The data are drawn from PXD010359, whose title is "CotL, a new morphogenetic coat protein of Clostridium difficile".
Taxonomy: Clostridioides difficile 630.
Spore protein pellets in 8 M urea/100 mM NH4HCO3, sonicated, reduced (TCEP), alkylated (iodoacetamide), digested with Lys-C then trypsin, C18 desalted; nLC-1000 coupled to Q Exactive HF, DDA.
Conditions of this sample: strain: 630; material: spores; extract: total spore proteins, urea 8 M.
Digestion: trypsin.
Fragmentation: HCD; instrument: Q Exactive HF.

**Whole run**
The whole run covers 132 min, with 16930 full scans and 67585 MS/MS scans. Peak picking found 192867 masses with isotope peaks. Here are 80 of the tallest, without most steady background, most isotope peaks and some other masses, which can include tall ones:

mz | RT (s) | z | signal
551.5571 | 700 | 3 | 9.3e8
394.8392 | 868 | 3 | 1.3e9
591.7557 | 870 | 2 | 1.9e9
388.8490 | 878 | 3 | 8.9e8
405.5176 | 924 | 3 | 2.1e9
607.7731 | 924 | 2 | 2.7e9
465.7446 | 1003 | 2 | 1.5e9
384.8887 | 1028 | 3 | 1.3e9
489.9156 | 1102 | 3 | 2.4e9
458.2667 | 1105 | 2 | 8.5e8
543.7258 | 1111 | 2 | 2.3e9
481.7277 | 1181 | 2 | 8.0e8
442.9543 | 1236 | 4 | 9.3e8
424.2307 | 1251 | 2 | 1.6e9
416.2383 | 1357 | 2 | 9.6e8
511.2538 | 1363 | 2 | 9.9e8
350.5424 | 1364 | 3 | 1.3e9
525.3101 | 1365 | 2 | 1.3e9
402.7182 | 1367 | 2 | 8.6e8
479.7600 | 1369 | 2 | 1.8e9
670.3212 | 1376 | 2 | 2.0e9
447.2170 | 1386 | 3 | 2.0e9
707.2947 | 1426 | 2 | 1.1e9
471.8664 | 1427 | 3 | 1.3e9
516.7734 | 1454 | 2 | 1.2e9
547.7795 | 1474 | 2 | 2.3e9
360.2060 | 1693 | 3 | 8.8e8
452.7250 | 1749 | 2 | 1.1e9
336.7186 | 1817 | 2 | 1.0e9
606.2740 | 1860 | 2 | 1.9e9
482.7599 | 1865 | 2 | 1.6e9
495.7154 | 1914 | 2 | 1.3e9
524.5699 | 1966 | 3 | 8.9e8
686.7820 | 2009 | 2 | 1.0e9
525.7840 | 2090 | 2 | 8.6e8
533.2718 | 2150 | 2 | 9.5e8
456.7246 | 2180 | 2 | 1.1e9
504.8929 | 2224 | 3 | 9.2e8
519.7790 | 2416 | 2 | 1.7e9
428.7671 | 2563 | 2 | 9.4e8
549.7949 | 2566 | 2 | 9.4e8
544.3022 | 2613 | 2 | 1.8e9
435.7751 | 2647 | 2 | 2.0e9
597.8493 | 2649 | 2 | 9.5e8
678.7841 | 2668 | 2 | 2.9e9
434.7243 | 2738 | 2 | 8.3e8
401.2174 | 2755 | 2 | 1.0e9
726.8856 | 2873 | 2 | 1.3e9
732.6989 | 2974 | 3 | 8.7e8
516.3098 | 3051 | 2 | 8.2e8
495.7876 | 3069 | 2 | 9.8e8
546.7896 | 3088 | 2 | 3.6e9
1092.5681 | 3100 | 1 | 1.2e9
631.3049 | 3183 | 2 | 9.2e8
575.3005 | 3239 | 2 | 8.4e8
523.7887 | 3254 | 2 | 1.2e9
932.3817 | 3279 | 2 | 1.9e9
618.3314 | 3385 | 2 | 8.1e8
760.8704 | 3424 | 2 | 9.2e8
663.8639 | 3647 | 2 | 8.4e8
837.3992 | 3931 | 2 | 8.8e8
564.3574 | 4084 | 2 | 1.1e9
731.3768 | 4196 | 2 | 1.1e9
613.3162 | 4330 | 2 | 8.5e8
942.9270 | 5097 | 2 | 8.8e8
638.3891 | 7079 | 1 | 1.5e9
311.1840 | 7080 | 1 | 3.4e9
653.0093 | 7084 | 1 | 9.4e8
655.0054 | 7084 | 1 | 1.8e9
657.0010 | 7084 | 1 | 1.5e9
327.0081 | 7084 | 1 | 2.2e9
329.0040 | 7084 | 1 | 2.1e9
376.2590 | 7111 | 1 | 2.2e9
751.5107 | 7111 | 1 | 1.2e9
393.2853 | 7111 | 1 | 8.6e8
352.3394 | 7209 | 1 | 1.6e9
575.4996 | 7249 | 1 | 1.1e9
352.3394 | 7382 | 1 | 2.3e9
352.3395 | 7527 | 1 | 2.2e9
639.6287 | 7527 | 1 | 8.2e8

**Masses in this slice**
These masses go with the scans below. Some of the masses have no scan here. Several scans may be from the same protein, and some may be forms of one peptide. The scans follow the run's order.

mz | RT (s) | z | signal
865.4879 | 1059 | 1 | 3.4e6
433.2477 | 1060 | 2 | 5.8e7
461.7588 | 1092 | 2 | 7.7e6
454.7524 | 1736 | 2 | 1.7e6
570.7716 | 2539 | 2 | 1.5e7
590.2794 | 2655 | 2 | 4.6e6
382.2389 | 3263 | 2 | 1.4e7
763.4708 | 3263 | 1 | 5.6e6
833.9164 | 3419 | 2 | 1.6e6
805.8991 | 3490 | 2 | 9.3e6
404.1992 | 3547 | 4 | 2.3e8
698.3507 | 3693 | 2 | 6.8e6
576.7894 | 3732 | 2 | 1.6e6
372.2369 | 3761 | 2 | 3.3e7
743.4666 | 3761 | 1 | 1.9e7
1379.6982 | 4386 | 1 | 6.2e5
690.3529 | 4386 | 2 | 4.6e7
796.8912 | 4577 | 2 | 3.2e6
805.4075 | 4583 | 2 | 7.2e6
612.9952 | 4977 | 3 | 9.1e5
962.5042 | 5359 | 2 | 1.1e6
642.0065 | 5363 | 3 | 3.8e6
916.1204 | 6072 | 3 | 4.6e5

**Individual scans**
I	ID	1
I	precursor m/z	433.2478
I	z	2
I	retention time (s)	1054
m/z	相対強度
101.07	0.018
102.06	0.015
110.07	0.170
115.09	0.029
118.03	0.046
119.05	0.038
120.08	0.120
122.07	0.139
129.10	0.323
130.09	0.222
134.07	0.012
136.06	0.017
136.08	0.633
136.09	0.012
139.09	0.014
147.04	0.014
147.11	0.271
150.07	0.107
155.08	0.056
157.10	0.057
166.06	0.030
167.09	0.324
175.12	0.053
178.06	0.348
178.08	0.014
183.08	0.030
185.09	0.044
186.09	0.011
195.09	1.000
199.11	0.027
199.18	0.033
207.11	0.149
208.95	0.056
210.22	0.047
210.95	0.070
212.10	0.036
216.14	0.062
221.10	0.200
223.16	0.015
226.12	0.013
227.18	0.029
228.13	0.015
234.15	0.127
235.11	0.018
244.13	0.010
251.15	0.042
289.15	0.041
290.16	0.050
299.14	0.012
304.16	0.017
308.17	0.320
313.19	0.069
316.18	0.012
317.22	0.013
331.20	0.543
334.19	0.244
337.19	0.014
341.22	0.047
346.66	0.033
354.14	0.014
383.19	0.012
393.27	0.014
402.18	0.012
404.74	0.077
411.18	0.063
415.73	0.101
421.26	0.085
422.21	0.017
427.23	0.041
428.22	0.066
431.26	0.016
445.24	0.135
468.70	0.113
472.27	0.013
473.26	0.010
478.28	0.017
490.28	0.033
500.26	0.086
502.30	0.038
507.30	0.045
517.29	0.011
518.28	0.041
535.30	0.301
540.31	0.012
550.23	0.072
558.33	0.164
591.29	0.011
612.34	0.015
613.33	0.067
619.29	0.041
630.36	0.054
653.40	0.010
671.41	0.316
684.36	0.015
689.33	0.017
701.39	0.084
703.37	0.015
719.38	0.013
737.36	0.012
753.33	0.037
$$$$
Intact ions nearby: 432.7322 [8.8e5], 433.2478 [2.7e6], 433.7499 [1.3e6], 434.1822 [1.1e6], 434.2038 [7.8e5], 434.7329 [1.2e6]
Putative IDs:
* GHLLNPSK (99%)
From: inorganic diphosphatase (ppaC, Q18D73)
Explained peaks:
  147.11 y1
  234.15 y2
  331.20 y3
  445.24 y4
  558.33 y5
  671.41 y6
  404.74 y7(2+)
  195.09 b2
  308.17 b3
  421.26 b4
  535.30 b5
  719.38 b7
  129.10 y1-H2O
  130.09 y1-NH3
  216.14 y2-H2O
  313.19 y3-H2O
  427.23 y4-H2O
  428.22 y4-NH3
  653.40 y6-H2O
  290.16 b3-H2O
  517.29 b5-H2O
  518.28 b5-NH3
  167.09 a2
  507.30 a5
  157.10 int PS-CO
  185.09 int PS
  199.18 int LL-CO
  212.10 int NP
  223.16 int HL-CO
  227.18 int LL
  228.13 int LN
  251.15 int HL
  299.14 int NPS
  341.22 int LLN
  478.28 int HLLN
  110.07 immonium H

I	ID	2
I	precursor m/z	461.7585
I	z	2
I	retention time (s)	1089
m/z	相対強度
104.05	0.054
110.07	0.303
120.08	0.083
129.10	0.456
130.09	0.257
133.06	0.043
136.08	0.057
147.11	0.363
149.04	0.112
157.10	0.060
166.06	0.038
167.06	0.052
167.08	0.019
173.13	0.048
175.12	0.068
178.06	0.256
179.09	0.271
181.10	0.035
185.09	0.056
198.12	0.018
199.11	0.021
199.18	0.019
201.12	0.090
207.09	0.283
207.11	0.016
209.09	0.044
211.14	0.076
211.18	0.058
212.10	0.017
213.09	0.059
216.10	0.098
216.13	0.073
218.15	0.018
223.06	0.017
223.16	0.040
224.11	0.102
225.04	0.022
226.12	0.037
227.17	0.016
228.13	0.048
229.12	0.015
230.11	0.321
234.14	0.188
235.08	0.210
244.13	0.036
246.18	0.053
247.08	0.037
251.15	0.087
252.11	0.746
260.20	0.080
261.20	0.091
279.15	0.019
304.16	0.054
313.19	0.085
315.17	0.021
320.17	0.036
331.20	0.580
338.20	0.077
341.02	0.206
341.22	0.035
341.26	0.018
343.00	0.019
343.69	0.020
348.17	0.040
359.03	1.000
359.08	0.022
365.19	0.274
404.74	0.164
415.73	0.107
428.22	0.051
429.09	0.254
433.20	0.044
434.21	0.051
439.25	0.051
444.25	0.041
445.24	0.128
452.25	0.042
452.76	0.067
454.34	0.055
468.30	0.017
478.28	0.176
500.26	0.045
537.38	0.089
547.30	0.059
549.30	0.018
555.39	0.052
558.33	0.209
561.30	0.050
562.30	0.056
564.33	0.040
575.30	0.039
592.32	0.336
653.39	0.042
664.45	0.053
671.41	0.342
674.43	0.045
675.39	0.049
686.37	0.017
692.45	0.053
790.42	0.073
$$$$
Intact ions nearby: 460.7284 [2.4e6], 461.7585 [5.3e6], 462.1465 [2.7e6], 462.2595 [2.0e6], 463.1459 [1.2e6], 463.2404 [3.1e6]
Relative to scan 1, this peptide measures about 57.02 Da heavier. Shared peaks include that scan's y1, y2, y3, y4, y5, y6 and y7(2+). Shifted by that mass: scan 1's b2 to 252.11, b3 to 365.19, b4 to 478.28, b5 to 592.32.
Putative IDs:
* [Carbamidomethyl]-GHLLNPSK (80%)
* GH[Carbamidomethyl]LLNPSK (5%)
The doubt is over which residue is modified.
From: inorganic diphosphatase (ppaC, Q18D73)
Explained peaks (top candidate):
  147.11 y1
  234.14 y2
  331.20 y3
  445.24 y4
  558.33 y5
  671.41 y6
  404.74 y7(2+)
  252.11 b2
  365.19 b3
  478.28 b4
  592.32 b5
  129.10 y1-H2O
  130.09 y1-NH3
  216.13 y2-H2O
  313.19 y3-H2O
  428.22 y4-NH3
  653.39 y6-H2O
  575.30 b5-NH3
  224.11 a2
  564.33 a5
  452.76 precursor-H2O(2+)
  157.10 int PS-CO
  167.08 int PS-H2O
  185.09 int PS
  199.18 int LL-CO
  212.10 int NP
  223.16 int HL-CO
  227.17 int LL
  228.13 int LN
  251.15 int HL
  341.22 int LLN
  110.07 immonium H

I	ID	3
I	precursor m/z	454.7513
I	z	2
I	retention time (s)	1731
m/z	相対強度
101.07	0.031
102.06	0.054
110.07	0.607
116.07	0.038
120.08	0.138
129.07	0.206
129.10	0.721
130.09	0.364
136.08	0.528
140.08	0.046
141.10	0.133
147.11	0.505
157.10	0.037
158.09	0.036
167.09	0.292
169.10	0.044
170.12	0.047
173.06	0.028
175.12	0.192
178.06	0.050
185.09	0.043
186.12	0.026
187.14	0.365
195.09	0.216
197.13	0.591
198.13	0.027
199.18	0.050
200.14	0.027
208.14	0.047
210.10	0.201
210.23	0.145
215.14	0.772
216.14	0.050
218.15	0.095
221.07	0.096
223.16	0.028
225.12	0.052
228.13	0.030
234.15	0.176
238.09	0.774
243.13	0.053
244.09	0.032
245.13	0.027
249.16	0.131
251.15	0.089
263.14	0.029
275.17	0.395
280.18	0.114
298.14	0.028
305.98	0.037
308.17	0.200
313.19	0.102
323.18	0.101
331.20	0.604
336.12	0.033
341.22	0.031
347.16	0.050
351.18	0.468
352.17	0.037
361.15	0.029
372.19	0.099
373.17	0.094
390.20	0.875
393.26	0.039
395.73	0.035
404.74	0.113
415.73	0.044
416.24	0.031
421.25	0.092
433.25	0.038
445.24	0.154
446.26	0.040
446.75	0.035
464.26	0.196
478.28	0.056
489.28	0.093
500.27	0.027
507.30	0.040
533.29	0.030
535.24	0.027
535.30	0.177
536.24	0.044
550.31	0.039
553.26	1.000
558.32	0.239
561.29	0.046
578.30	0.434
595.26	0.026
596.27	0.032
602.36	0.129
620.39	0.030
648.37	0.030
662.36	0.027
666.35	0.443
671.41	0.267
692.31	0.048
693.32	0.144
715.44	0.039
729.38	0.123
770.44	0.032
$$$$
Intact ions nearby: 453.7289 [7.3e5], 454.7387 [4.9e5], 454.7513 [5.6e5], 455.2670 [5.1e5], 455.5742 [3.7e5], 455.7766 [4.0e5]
Compared with scan 1, this peptide measures about 43.01 Da heavier. The peaks in common include that scan's y1, y2, y3, y4, y5, y6 and y7(2+). Shifted by that mass: scan 1's b2 to 238.09, b3 to 351.18, b4 to 464.26, b5 to 578.30.
Putative IDs:
* [Carbamyl]-GHLLNPSK (85%)
From: inorganic diphosphatase (ppaC, Q18D73)
Explained peaks:
  147.11 y1
  234.15 y2
  331.20 y3
  445.24 y4
  558.32 y5
  671.41 y6
  404.74 y7(2+)
  238.09 b2
  351.18 b3
  464.26 b4
  578.30 b5
  129.10 y1-H2O
  130.09 y1-NH3
  313.19 y3-H2O
  395.73 y7-H2O(2+)
  446.26 b4-H2O
  210.10 a2
  323.18 a3
  550.31 a5
  341.22 int LLN
  478.28 int HLLN
  110.07 immonium H

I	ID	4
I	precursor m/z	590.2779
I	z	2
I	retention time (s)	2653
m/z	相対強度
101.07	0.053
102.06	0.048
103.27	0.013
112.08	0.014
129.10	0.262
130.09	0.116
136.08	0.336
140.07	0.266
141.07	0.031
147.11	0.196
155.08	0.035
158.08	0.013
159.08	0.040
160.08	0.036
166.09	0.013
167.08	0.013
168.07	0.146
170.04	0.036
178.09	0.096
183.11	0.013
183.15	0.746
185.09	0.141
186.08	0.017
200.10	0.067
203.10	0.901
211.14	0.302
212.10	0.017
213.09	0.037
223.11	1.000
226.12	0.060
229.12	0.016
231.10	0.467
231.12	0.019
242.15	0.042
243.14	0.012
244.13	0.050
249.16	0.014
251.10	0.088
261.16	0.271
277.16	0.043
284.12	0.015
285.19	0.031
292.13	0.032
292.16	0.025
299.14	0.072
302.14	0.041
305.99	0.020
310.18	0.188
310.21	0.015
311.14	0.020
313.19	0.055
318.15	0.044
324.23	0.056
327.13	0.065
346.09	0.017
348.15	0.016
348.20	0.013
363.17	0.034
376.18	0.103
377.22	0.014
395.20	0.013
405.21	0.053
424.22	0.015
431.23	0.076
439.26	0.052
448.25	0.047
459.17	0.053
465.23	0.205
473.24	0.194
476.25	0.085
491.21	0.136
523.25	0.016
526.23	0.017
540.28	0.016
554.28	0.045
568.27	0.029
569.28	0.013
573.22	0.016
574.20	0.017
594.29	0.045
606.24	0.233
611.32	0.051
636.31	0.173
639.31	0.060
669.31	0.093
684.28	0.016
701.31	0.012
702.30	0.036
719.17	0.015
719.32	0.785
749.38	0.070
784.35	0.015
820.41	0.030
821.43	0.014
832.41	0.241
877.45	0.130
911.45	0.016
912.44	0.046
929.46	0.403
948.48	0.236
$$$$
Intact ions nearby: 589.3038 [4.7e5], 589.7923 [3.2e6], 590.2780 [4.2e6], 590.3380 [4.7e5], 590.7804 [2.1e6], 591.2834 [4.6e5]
Putative IDs:
* SYPILDDDNK (99%)
From: inorganic diphosphatase (ppaC, Q18D73)
Explained peaks:
  147.11 y1
  261.16 y2
  376.18 y3
  491.21 y4
  606.24 y5
  719.32 y6
  832.41 y7
  929.46 y8
  465.23 y8(2+)
  251.10 b2
  348.15 b3
  129.10 y1-H2O
  130.09 y1-NH3
  243.14 y2-H2O
  244.13 y2-NH3
  701.31 y6-H2O
  702.30 y6-NH3
  911.45 y8-H2O
  912.44 y8-NH3
  223.11 a2
  324.23 int PIL
  346.09 int DDD
  439.26 int PILD
  459.17 int LDDD
  554.28 int PILDD
  669.31 int PILDDD
  136.08 immonium Y
Looks chimeric with: TEAGALYYYK, charge 2, m/z 589.79; its peaks: b2 231.10, b3 302.14, y2 310.18, y3 473.24, y4 636.31, y5 749.38, y7 877.45, y8 948.48

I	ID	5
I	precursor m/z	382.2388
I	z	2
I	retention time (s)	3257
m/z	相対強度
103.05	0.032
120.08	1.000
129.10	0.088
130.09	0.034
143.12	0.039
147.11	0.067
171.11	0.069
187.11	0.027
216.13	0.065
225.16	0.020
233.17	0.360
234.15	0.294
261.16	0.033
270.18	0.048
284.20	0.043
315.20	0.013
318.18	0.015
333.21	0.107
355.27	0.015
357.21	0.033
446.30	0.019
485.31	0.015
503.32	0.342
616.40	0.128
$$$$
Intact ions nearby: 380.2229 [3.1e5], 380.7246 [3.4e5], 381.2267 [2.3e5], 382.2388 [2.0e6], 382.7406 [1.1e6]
Putative IDs:
* FLGLVSK (99%)
From: inorganic diphosphatase (ppaC, Q18D73)
Explained peaks:
  147.11 y1
  234.15 y2
  333.21 y3
  446.30 y4
  503.32 y5
  616.40 y6
  261.16 b2
  318.18 b3
  129.10 y1-H2O
  130.09 y1-NH3
  216.13 y2-H2O
  315.20 y3-H2O
  233.17 a2
  143.12 int LG-CO
  171.11 int LG
  187.11 int VS
  270.18 int GLV
  284.20 int LGL
  357.21 int GLVS
  120.08 immonium F

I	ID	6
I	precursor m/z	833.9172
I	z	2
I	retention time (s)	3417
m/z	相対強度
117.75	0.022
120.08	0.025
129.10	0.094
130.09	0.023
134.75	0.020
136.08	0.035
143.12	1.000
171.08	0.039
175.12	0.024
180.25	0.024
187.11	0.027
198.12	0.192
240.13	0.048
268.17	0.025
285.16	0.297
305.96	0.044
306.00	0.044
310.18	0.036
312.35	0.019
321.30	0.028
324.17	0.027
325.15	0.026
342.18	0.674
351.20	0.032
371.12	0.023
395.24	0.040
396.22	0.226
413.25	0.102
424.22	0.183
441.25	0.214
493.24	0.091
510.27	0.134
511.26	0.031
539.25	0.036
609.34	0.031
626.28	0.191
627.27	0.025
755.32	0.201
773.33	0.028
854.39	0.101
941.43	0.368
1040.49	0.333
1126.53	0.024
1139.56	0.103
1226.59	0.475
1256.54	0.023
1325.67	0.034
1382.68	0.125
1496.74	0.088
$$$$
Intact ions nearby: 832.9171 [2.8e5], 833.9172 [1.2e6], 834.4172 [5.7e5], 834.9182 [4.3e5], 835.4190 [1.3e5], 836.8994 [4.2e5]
Putative IDs:
* [Carbamidomethyl]-INGVSVVSVESDNYK (80%)
From: inorganic diphosphatase (ppaC, Q18D73), if the peptide is right
Explained peaks:
  310.18 y2
  424.22 y3
  539.25 y4
  626.28 y5
  755.32 y6
  854.39 y7
  941.43 y8
  1040.49 y9
  1139.56 y10
  1226.59 y11
  1325.67 y12
  1382.68 y13
  1496.74 y14
  285.16 b2
  342.18 b3
  441.25 b4
  129.10 y1-H2O
  130.09 y1-NH3
  324.17 b3-H2O
  325.15 b3-NH3
  510.27 b5-H2O
  511.26 b5-NH3
  609.34 b6-H2O
  143.12 a1
  413.25 a4
  187.11 int VS
  136.08 immonium Y

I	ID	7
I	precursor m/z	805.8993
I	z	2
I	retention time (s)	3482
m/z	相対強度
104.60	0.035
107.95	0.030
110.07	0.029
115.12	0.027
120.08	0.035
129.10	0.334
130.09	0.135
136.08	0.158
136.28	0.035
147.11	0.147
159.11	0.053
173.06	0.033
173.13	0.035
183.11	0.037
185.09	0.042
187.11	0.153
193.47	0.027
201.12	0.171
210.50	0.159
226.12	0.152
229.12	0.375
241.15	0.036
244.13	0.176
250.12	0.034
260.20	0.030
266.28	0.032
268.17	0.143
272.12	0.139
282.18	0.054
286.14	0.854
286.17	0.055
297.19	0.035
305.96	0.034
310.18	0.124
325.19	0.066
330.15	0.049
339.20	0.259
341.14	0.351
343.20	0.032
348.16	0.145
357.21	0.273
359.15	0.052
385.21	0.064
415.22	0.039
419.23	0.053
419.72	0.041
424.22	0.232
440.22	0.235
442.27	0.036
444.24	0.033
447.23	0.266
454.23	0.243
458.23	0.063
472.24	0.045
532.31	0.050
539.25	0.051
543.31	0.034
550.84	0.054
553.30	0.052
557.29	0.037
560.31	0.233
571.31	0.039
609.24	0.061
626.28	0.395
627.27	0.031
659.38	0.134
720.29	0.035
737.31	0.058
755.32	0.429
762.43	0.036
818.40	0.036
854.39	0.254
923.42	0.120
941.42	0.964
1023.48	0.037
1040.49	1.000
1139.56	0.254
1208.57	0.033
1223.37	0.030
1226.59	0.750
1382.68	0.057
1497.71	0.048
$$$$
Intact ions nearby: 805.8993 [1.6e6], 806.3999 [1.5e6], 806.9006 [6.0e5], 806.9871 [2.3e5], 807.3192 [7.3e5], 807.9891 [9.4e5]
Putative IDs:
* IN[Deamidated]GVSVVSVESDNYK (99%)
From: inorganic diphosphatase (ppaC, Q18D73)
Explained peaks:
  147.11 y1
  310.18 y2
  424.22 y3
  539.25 y4
  626.28 y5
  755.32 y6
  854.39 y7
  941.42 y8
  1040.49 y9
  1139.56 y10
  1226.59 y11
  1382.68 y13
  1497.71 y14
  229.12 b2
  286.14 b3
  385.21 b4
  472.24 b5
  571.31 b6
  129.10 y1-H2O
  130.09 y1-NH3
  609.24 y5-NH3
  737.31 y6-H2O
  923.42 y8-H2O
  1023.48 y9-NH3
  1208.57 y11-H2O
  454.23 b5-H2O
  553.30 b6-H2O
  201.12 a2
  357.21 a4
  444.24 a5
  159.11 int VS-CO
  173.06 int N[Deamidated]G
  187.11 int VS
  226.12 int GVS-H2O
  244.13 int GVS
  268.17 int VSV-H2O
  272.12 int N[Deamidated]GV
  286.17 int VSV
  343.20 int GVSV
  359.15 int N[Deamidated]GVS
  415.22 int VSVE
  136.08 immonium Y

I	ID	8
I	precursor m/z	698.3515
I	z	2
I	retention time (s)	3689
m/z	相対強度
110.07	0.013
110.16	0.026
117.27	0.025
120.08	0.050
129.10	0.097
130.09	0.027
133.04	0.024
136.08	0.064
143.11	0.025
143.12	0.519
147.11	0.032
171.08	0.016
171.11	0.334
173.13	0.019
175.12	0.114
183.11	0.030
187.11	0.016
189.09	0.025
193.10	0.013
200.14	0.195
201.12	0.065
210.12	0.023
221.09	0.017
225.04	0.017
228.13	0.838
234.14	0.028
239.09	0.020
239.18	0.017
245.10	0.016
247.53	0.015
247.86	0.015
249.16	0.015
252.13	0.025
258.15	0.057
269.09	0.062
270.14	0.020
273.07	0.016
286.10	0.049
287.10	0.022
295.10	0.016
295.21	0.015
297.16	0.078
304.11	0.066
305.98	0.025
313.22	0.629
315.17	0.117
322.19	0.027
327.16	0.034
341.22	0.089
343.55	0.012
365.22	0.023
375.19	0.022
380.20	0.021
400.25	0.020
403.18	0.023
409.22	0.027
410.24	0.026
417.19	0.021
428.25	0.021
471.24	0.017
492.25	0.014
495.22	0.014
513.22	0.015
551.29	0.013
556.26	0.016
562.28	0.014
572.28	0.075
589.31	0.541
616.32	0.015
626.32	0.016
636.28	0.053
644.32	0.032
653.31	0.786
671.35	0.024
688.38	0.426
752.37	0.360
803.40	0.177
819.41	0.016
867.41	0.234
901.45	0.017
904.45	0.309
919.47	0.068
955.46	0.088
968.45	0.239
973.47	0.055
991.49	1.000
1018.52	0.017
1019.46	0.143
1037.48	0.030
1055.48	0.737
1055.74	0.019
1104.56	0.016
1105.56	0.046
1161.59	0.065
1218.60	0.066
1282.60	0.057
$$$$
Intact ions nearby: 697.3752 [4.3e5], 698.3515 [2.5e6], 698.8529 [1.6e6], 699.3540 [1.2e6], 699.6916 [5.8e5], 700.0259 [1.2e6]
Putative IDs:
* LGGISTDVPM[Oxidation]SFR (99%)
From: inorganic diphosphatase (ppaC, Q18D73)
Explained peaks:
  175.12 y1
  322.19 y2
  409.22 y3
  556.26 y4
  653.31 y5
  752.37 y6
  867.41 y7
  968.45 y8
  1055.48 y9
  1282.60 y12
  171.11 b2
  228.13 b3
  341.22 b4
  428.25 b5
  644.32 b7
  589.31 y5-CH4SO
  636.28 y5-NH3
  688.38 y6-CH4SO
  803.40 y7-CH4SO
  904.45 y8-CH4SO
  991.49 y9-CH4SO
  1037.48 y9-H2O
  1161.59 y11-CH4SO
  210.12 b3-H2O
  410.24 b5-H2O
  626.32 b7-H2O
  143.12 a2
  200.14 a3
  313.22 a4
  400.25 a5
  171.08 int ST-H2O
  173.13 int IS-CO
  183.11 int IS-H2O
  189.09 int ST
  201.12 int IS
  245.10 int PM[Oxidation]
  258.15 int GIS
  286.10 int STD-H2O
  304.11 int STD
  315.17 int GGIS
  403.18 int STDV
  120.08 immonium F

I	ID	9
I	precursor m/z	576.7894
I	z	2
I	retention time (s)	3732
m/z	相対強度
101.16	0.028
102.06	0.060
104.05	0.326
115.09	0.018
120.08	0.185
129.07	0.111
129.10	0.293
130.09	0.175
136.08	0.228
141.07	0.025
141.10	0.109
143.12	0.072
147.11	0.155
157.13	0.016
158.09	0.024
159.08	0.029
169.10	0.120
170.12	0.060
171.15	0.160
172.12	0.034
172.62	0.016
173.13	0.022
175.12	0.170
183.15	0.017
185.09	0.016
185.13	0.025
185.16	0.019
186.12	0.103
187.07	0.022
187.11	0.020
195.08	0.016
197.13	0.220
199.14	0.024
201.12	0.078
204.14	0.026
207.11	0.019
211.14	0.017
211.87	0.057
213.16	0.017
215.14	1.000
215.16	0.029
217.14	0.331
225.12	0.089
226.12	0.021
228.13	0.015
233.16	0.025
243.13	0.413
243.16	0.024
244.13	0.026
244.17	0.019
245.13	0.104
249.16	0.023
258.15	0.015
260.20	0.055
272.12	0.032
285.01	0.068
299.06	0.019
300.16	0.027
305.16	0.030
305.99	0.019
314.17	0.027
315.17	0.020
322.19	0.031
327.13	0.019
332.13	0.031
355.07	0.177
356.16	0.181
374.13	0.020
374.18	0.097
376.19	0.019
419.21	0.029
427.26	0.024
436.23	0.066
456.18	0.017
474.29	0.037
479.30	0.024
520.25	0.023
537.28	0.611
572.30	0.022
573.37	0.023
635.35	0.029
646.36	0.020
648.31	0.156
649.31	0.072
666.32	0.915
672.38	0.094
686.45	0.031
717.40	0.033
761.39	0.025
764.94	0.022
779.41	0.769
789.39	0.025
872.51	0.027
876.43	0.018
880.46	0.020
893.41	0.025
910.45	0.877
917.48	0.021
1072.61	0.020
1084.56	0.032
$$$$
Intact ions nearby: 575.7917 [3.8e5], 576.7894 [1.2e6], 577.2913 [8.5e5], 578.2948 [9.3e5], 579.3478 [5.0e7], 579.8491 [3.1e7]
Putative IDs:
* EIMLETNFR (99%)
From: inorganic diphosphatase (ppaC, Q18D73)
Explained peaks:
  175.12 y1
  322.19 y2
  436.23 y3
  537.28 y4
  666.32 y5
  779.41 y6
  910.45 y7
  243.13 b2
  374.18 b3
  158.09 y1-NH3
  305.16 y2-NH3
  419.21 y3-NH3
  520.25 y4-NH3
  648.31 y5-H2O
  893.41 y7-NH3
  225.12 b2-H2O
  356.16 b3-H2O
  102.06 a1
  215.14 a2
  217.14 int IM-CO
  245.13 int IM
  104.05 immonium M
  120.08 immonium F

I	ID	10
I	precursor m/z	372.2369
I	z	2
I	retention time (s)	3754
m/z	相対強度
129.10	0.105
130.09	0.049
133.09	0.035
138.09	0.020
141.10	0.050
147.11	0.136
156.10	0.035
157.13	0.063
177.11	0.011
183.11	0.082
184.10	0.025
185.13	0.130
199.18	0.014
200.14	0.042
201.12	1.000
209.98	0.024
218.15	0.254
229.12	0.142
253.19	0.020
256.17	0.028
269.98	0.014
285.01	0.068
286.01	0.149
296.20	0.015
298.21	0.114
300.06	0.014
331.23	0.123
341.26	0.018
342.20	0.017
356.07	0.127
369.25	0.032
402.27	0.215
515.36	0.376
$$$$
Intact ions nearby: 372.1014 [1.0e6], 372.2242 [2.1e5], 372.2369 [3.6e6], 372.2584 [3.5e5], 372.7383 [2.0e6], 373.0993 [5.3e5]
Putative IDs:
* DLLALAK (95%)
From: inorganic diphosphatase (ppaC, Q18D73)
Explained peaks:
  147.11 y1
  218.15 y2
  331.23 y3
  402.27 y4
  515.36 y5
  229.12 b2
  342.20 b3
  129.10 y1-H2O
  130.09 y1-NH3
  200.14 y2-H2O
  201.12 a2
  157.13 int LA-CO
  185.13 int LA
  256.17 int ALA
  298.21 int LLA
  369.25 int LALA

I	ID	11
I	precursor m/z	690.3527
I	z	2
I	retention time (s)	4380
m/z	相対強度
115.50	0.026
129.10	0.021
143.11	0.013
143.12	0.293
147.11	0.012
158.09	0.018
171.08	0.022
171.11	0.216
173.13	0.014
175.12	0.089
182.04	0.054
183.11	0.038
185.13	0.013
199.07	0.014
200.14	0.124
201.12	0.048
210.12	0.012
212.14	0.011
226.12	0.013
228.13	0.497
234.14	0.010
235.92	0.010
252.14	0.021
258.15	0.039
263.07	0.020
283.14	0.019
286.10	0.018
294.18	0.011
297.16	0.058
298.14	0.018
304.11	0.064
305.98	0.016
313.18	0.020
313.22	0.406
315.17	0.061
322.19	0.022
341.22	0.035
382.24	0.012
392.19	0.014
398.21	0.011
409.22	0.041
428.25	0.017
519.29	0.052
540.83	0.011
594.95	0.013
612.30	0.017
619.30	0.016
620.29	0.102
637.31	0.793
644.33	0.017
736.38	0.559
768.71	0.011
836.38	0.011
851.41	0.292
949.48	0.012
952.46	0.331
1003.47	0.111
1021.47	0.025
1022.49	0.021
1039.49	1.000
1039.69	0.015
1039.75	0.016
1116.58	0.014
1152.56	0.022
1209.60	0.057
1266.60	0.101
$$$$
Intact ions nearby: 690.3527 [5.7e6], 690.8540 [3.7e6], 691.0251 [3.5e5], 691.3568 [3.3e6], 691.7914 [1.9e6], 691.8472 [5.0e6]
Compared with scan 8, the neutral mass is about 16.00 Da lighter. Shared peaks include scan 8's b2, b3, b4, b5, b7, y1, y2 and y3. Shifted by that mass: scan 8's y5 to 637.31, y6 to 736.38, y7 to 851.41, y8 to 952.46, y9 to 1039.49.
Putative IDs:
* LGGISTDVPMSFR (99%)
From: inorganic diphosphatase (ppaC, Q18D73)
Explained peaks:
  175.12 y1
  322.19 y2
  409.22 y3
  637.31 y5
  736.38 y6
  851.41 y7
  952.46 y8
  1039.49 y9
  1152.56 y10
  1209.60 y11
  171.11 b2
  228.13 b3
  341.22 b4
  428.25 b5
  644.33 b7
  158.09 y1-NH3
  619.30 y5-H2O
  620.29 y5-NH3
  210.12 b3-H2O
  143.12 a2
  200.14 a3
  313.22 a4
  173.13 int IS-CO
  183.11 int IS-H2O
  201.12 int IS
  258.15 int GIS
  286.10 int STD-H2O
  304.11 int STD
  315.17 int GGIS

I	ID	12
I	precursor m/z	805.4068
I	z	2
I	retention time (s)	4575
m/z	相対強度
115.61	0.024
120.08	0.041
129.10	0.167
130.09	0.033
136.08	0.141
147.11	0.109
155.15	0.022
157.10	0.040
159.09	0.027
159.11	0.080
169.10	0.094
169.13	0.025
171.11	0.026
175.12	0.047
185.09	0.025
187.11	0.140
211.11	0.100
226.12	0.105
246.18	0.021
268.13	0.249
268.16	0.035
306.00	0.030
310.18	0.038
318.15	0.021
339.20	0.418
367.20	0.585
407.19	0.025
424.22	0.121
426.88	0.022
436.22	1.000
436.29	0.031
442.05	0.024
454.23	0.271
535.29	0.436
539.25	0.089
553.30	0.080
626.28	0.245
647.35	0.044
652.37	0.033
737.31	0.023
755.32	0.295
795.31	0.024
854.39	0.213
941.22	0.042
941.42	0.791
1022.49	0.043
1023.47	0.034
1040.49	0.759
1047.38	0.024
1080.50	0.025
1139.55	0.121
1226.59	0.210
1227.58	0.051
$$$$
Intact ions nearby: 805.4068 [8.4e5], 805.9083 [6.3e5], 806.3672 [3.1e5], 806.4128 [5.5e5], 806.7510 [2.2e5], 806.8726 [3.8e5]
Compared with scan 7, the neutral mass is about 0.99 Da lighter. Shared peaks include that scan's y4, y5, y6, y7, y8, y9, y10 and y11.
Putative IDs:
* INGVSVVSVESDNYK (98%)
From: inorganic diphosphatase (ppaC, Q18D73)
Explained peaks:
  147.11 y1
  310.18 y2
  424.22 y3
  539.25 y4
  626.28 y5
  755.32 y6
  854.39 y7
  941.42 y8
  1040.49 y9
  1139.55 y10
  1226.59 y11
  129.10 y1-H2O
  130.09 y1-NH3
  407.19 y3-NH3
  737.31 y6-H2O
  1022.49 y9-H2O
  1023.47 y9-NH3
  211.11 b2-NH3
  268.13 b3-NH3
  367.20 b4-NH3
  454.23 b5-NH3
  553.30 b6-NH3
  652.37 b7-NH3
  157.10 int GV
  159.11 int VS-CO
  169.10 int VS-H2O
  187.11 int VS
  136.08 immonium Y

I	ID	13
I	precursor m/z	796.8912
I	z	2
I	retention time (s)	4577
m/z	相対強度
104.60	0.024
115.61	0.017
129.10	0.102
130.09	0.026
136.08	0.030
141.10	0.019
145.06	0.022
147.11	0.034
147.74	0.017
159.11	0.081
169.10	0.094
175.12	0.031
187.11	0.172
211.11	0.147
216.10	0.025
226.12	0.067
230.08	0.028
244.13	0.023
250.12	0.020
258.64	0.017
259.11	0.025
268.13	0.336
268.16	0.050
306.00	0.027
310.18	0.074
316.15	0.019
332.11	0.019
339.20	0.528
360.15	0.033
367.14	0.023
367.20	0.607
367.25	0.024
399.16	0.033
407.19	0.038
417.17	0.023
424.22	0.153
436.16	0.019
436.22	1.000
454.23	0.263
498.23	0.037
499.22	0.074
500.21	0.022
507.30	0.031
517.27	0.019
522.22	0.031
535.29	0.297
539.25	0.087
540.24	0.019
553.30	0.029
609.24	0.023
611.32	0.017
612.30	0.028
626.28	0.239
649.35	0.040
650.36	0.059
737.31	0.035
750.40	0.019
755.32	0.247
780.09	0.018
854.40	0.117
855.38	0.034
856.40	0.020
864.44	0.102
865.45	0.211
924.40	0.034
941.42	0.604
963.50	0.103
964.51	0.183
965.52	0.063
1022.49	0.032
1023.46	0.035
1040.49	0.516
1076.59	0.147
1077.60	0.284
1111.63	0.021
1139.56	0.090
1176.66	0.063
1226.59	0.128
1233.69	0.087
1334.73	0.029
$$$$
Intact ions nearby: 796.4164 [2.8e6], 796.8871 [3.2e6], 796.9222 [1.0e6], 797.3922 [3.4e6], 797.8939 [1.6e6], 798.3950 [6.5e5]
Compared with scan 12, this peptide measures about 17.03 Da lighter. The peaks in common include scan 12's y4, y5, y6, y7, y8, y9, y10 and y11.
Putative IDs:
* IN[Ammonia-loss]GVSVVSVESDNYK (75%)
From: inorganic diphosphatase (ppaC, Q18D73), if the peptide is right
Explained peaks:
  147.11 y1
  310.18 y2
  424.22 y3
  539.25 y4
  626.28 y5
  755.32 y6
  854.40 y7
  941.42 y8
  1040.49 y9
  1139.56 y10
  1226.59 y11
  211.11 b2
  268.13 b3
  367.20 b4
  454.23 b5
  553.30 b6
  129.10 y1-H2O
  130.09 y1-NH3
  407.19 y3-NH3
  522.22 y4-NH3
  737.31 y6-H2O
  924.40 y8-NH3
  1022.49 y9-H2O
  1023.46 y9-NH3
  250.12 b3-H2O
  436.22 b5-H2O
  535.29 b6-H2O
  339.20 a4
  159.11 int VS-CO
  169.10 int VS-H2O
  187.11 int VS
  226.12 int GVS-H2O
  230.08 int DN
  244.13 int GVS
  316.15 int SVE
  332.11 int ESD
  136.08 immonium Y

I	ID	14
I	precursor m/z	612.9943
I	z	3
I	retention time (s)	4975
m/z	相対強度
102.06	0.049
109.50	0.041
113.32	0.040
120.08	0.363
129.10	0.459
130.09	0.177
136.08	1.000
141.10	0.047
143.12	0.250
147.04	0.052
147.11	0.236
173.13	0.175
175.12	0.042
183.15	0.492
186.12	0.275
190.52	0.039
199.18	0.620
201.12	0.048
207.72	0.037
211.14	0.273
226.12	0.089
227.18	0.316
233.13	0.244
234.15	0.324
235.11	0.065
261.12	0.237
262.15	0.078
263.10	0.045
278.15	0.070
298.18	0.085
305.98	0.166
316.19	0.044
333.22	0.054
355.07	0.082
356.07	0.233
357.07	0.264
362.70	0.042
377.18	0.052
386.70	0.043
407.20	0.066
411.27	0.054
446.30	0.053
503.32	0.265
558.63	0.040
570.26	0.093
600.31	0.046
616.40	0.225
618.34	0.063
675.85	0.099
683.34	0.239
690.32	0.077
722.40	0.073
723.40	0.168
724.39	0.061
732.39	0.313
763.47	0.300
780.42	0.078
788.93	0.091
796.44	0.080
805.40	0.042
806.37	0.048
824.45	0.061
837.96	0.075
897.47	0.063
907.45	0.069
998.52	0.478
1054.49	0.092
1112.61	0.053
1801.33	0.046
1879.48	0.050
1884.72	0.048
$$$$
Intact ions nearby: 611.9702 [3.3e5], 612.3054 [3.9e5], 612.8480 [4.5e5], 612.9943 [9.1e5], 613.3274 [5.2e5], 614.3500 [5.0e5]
Compared with scan 5, the neutral mass is about 1073.50 Da heavier. The peaks in common include scan 5's y1, y2, y3, y4, y5 and y6.
Putative IDs:
* YPILDDDNKFLGLVSK (99%)
From: inorganic diphosphatase (ppaC, Q18D73)
Explained peaks:
  147.11 y1
  234.15 y2
  333.22 y3
  446.30 y4
  503.32 y5
  616.40 y6
  763.47 y7
  618.34 y11(2+)
  675.85 y12(2+)
  732.39 y13(2+)
  788.93 y14(2+)
  261.12 b2
  129.10 y1-H2O
  130.09 y1-NH3
  316.19 y3-NH3
  780.42 y14-NH3(2+)
  233.13 a2
  120.08 immonium F
  136.08 immonium Y

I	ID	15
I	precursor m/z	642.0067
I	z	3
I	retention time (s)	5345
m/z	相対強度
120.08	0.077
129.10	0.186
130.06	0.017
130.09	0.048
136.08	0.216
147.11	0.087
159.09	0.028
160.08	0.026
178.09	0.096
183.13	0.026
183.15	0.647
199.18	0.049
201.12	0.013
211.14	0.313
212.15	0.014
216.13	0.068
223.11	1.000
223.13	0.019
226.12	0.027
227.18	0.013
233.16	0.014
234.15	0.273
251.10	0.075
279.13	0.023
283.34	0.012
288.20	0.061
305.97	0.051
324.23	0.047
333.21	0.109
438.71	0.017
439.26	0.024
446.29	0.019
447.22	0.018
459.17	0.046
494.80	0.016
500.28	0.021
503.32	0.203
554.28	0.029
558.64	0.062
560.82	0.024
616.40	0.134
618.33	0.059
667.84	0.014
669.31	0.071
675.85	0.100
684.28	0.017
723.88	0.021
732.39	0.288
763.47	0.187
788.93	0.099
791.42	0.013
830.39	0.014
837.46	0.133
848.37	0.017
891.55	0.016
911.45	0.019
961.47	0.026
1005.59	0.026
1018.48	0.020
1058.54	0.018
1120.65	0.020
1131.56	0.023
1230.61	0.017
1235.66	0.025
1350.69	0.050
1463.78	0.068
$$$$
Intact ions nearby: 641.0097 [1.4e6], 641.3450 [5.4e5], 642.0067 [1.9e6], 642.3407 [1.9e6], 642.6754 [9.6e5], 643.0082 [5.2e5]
Relative to scan 14, this peptide measures about 87.04 Da heavier. Shared peaks include scan 14's y4, y5, y6, y7, y11(2+), y12(2+), y13(2+) and y14(2+).
Putative IDs:
* SYPILDDDNKFLGLVSK (99%)
From: inorganic diphosphatase (ppaC, Q18D73)
Explained peaks:
  147.11 y1
  234.15 y2
  333.21 y3
  446.29 y4
  503.32 y5
  616.40 y6
  763.47 y7
  891.55 y8
  1005.59 y9
  560.82 y10(2+)
  1235.66 y11
  618.33 y11(2+)
  1350.69 y12
  675.85 y12(2+)
  1463.78 y13
  732.39 y13(2+)
  788.93 y14(2+)
  837.46 y15(2+)
  558.64 y15(3+)
  251.10 b2
  129.10 y1-H2O
  130.09 y1-NH3
  216.13 y2-H2O
  494.80 y9-NH3(2+)
  723.88 y13-NH3(2+)
  223.11 a2
  183.15 int PI-CO
  199.18 int IL-CO
  211.14 int PI
  227.18 int IL
  324.23 int PIL
  439.26 int PILD
  459.17 int LDDD
  554.28 int PILDD
  669.31 int PILDDD
  120.08 immonium F
  136.08 immonium Y

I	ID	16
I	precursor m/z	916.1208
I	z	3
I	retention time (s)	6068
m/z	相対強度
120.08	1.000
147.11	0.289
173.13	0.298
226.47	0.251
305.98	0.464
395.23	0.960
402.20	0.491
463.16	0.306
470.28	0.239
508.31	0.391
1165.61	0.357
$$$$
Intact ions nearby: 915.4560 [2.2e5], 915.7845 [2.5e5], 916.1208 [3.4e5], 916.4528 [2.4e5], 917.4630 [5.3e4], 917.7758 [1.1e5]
Putative IDs:
* TSNVINQC[Carbamidomethyl]SFLDSIEATENLITFK isolated at M+2 (60%)
From: inorganic diphosphatase (ppaC, Q18D73), if the peptide is right
Explained peaks:
  147.11 y1
  395.23 y3
  508.31 y4
  1165.61 y10
  402.20 b4
  120.08 immonium F

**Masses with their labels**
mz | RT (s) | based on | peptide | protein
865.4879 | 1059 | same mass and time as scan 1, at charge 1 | GHLLNPSK | ppaC
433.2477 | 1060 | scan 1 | GHLLNPSK | ppaC
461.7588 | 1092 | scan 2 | [Carbamidomethyl]-GHLLNPSK (site uncertain) | ppaC
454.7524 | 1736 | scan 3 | [Carbamyl]-GHLLNPSK | ppaC
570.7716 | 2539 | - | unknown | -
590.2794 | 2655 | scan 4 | SYPILDDDNK | ppaC
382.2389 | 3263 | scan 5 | FLGLVSK | ppaC
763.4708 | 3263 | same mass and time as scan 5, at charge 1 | FLGLVSK | ppaC
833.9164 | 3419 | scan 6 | [Carbamidomethyl]-INGVSVVSVESDNYK (uncertain) | ppaC, if the peptide is right
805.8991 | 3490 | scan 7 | IN[Deamidated]GVSVVSVESDNYK | ppaC
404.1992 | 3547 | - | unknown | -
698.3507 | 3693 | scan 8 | LGGISTDVPM[Oxidation]SFR | ppaC
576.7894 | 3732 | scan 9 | EIMLETNFR | ppaC
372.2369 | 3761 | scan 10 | DLLALAK | ppaC
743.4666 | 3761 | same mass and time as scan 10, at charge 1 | DLLALAK | ppaC
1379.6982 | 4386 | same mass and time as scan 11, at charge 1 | LGGISTDVPMSFR | ppaC
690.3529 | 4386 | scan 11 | LGGISTDVPMSFR | ppaC
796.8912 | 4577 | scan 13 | IN[Ammonia-loss]GVSVVSVESDNYK (uncertain) | ppaC, if the peptide is right
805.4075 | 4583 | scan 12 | INGVSVVSVESDNYK | ppaC
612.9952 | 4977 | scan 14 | YPILDDDNKFLGLVSK | ppaC
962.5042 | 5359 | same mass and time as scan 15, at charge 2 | SYPILDDDNKFLGLVSK | ppaC
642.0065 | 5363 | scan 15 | SYPILDDDNKFLGLVSK | ppaC
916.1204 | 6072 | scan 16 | TSNVINQC[Carbamidomethyl]SFLDSIEATENLITFK isolated at M+2 (uncertain) | ppaC, if the peptide is right

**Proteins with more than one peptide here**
- Scans 1, 2, 3, 4, 5, 7, 8, 9, 10, 11, 12, 14 and 15: 9 peptides of inorganic diphosphatase (ppaC, Q18D73). These scans cover residues 207-228, 262-295 and 327-339 of its 532 residues. Scans 6, 13 and 16 may belong here too.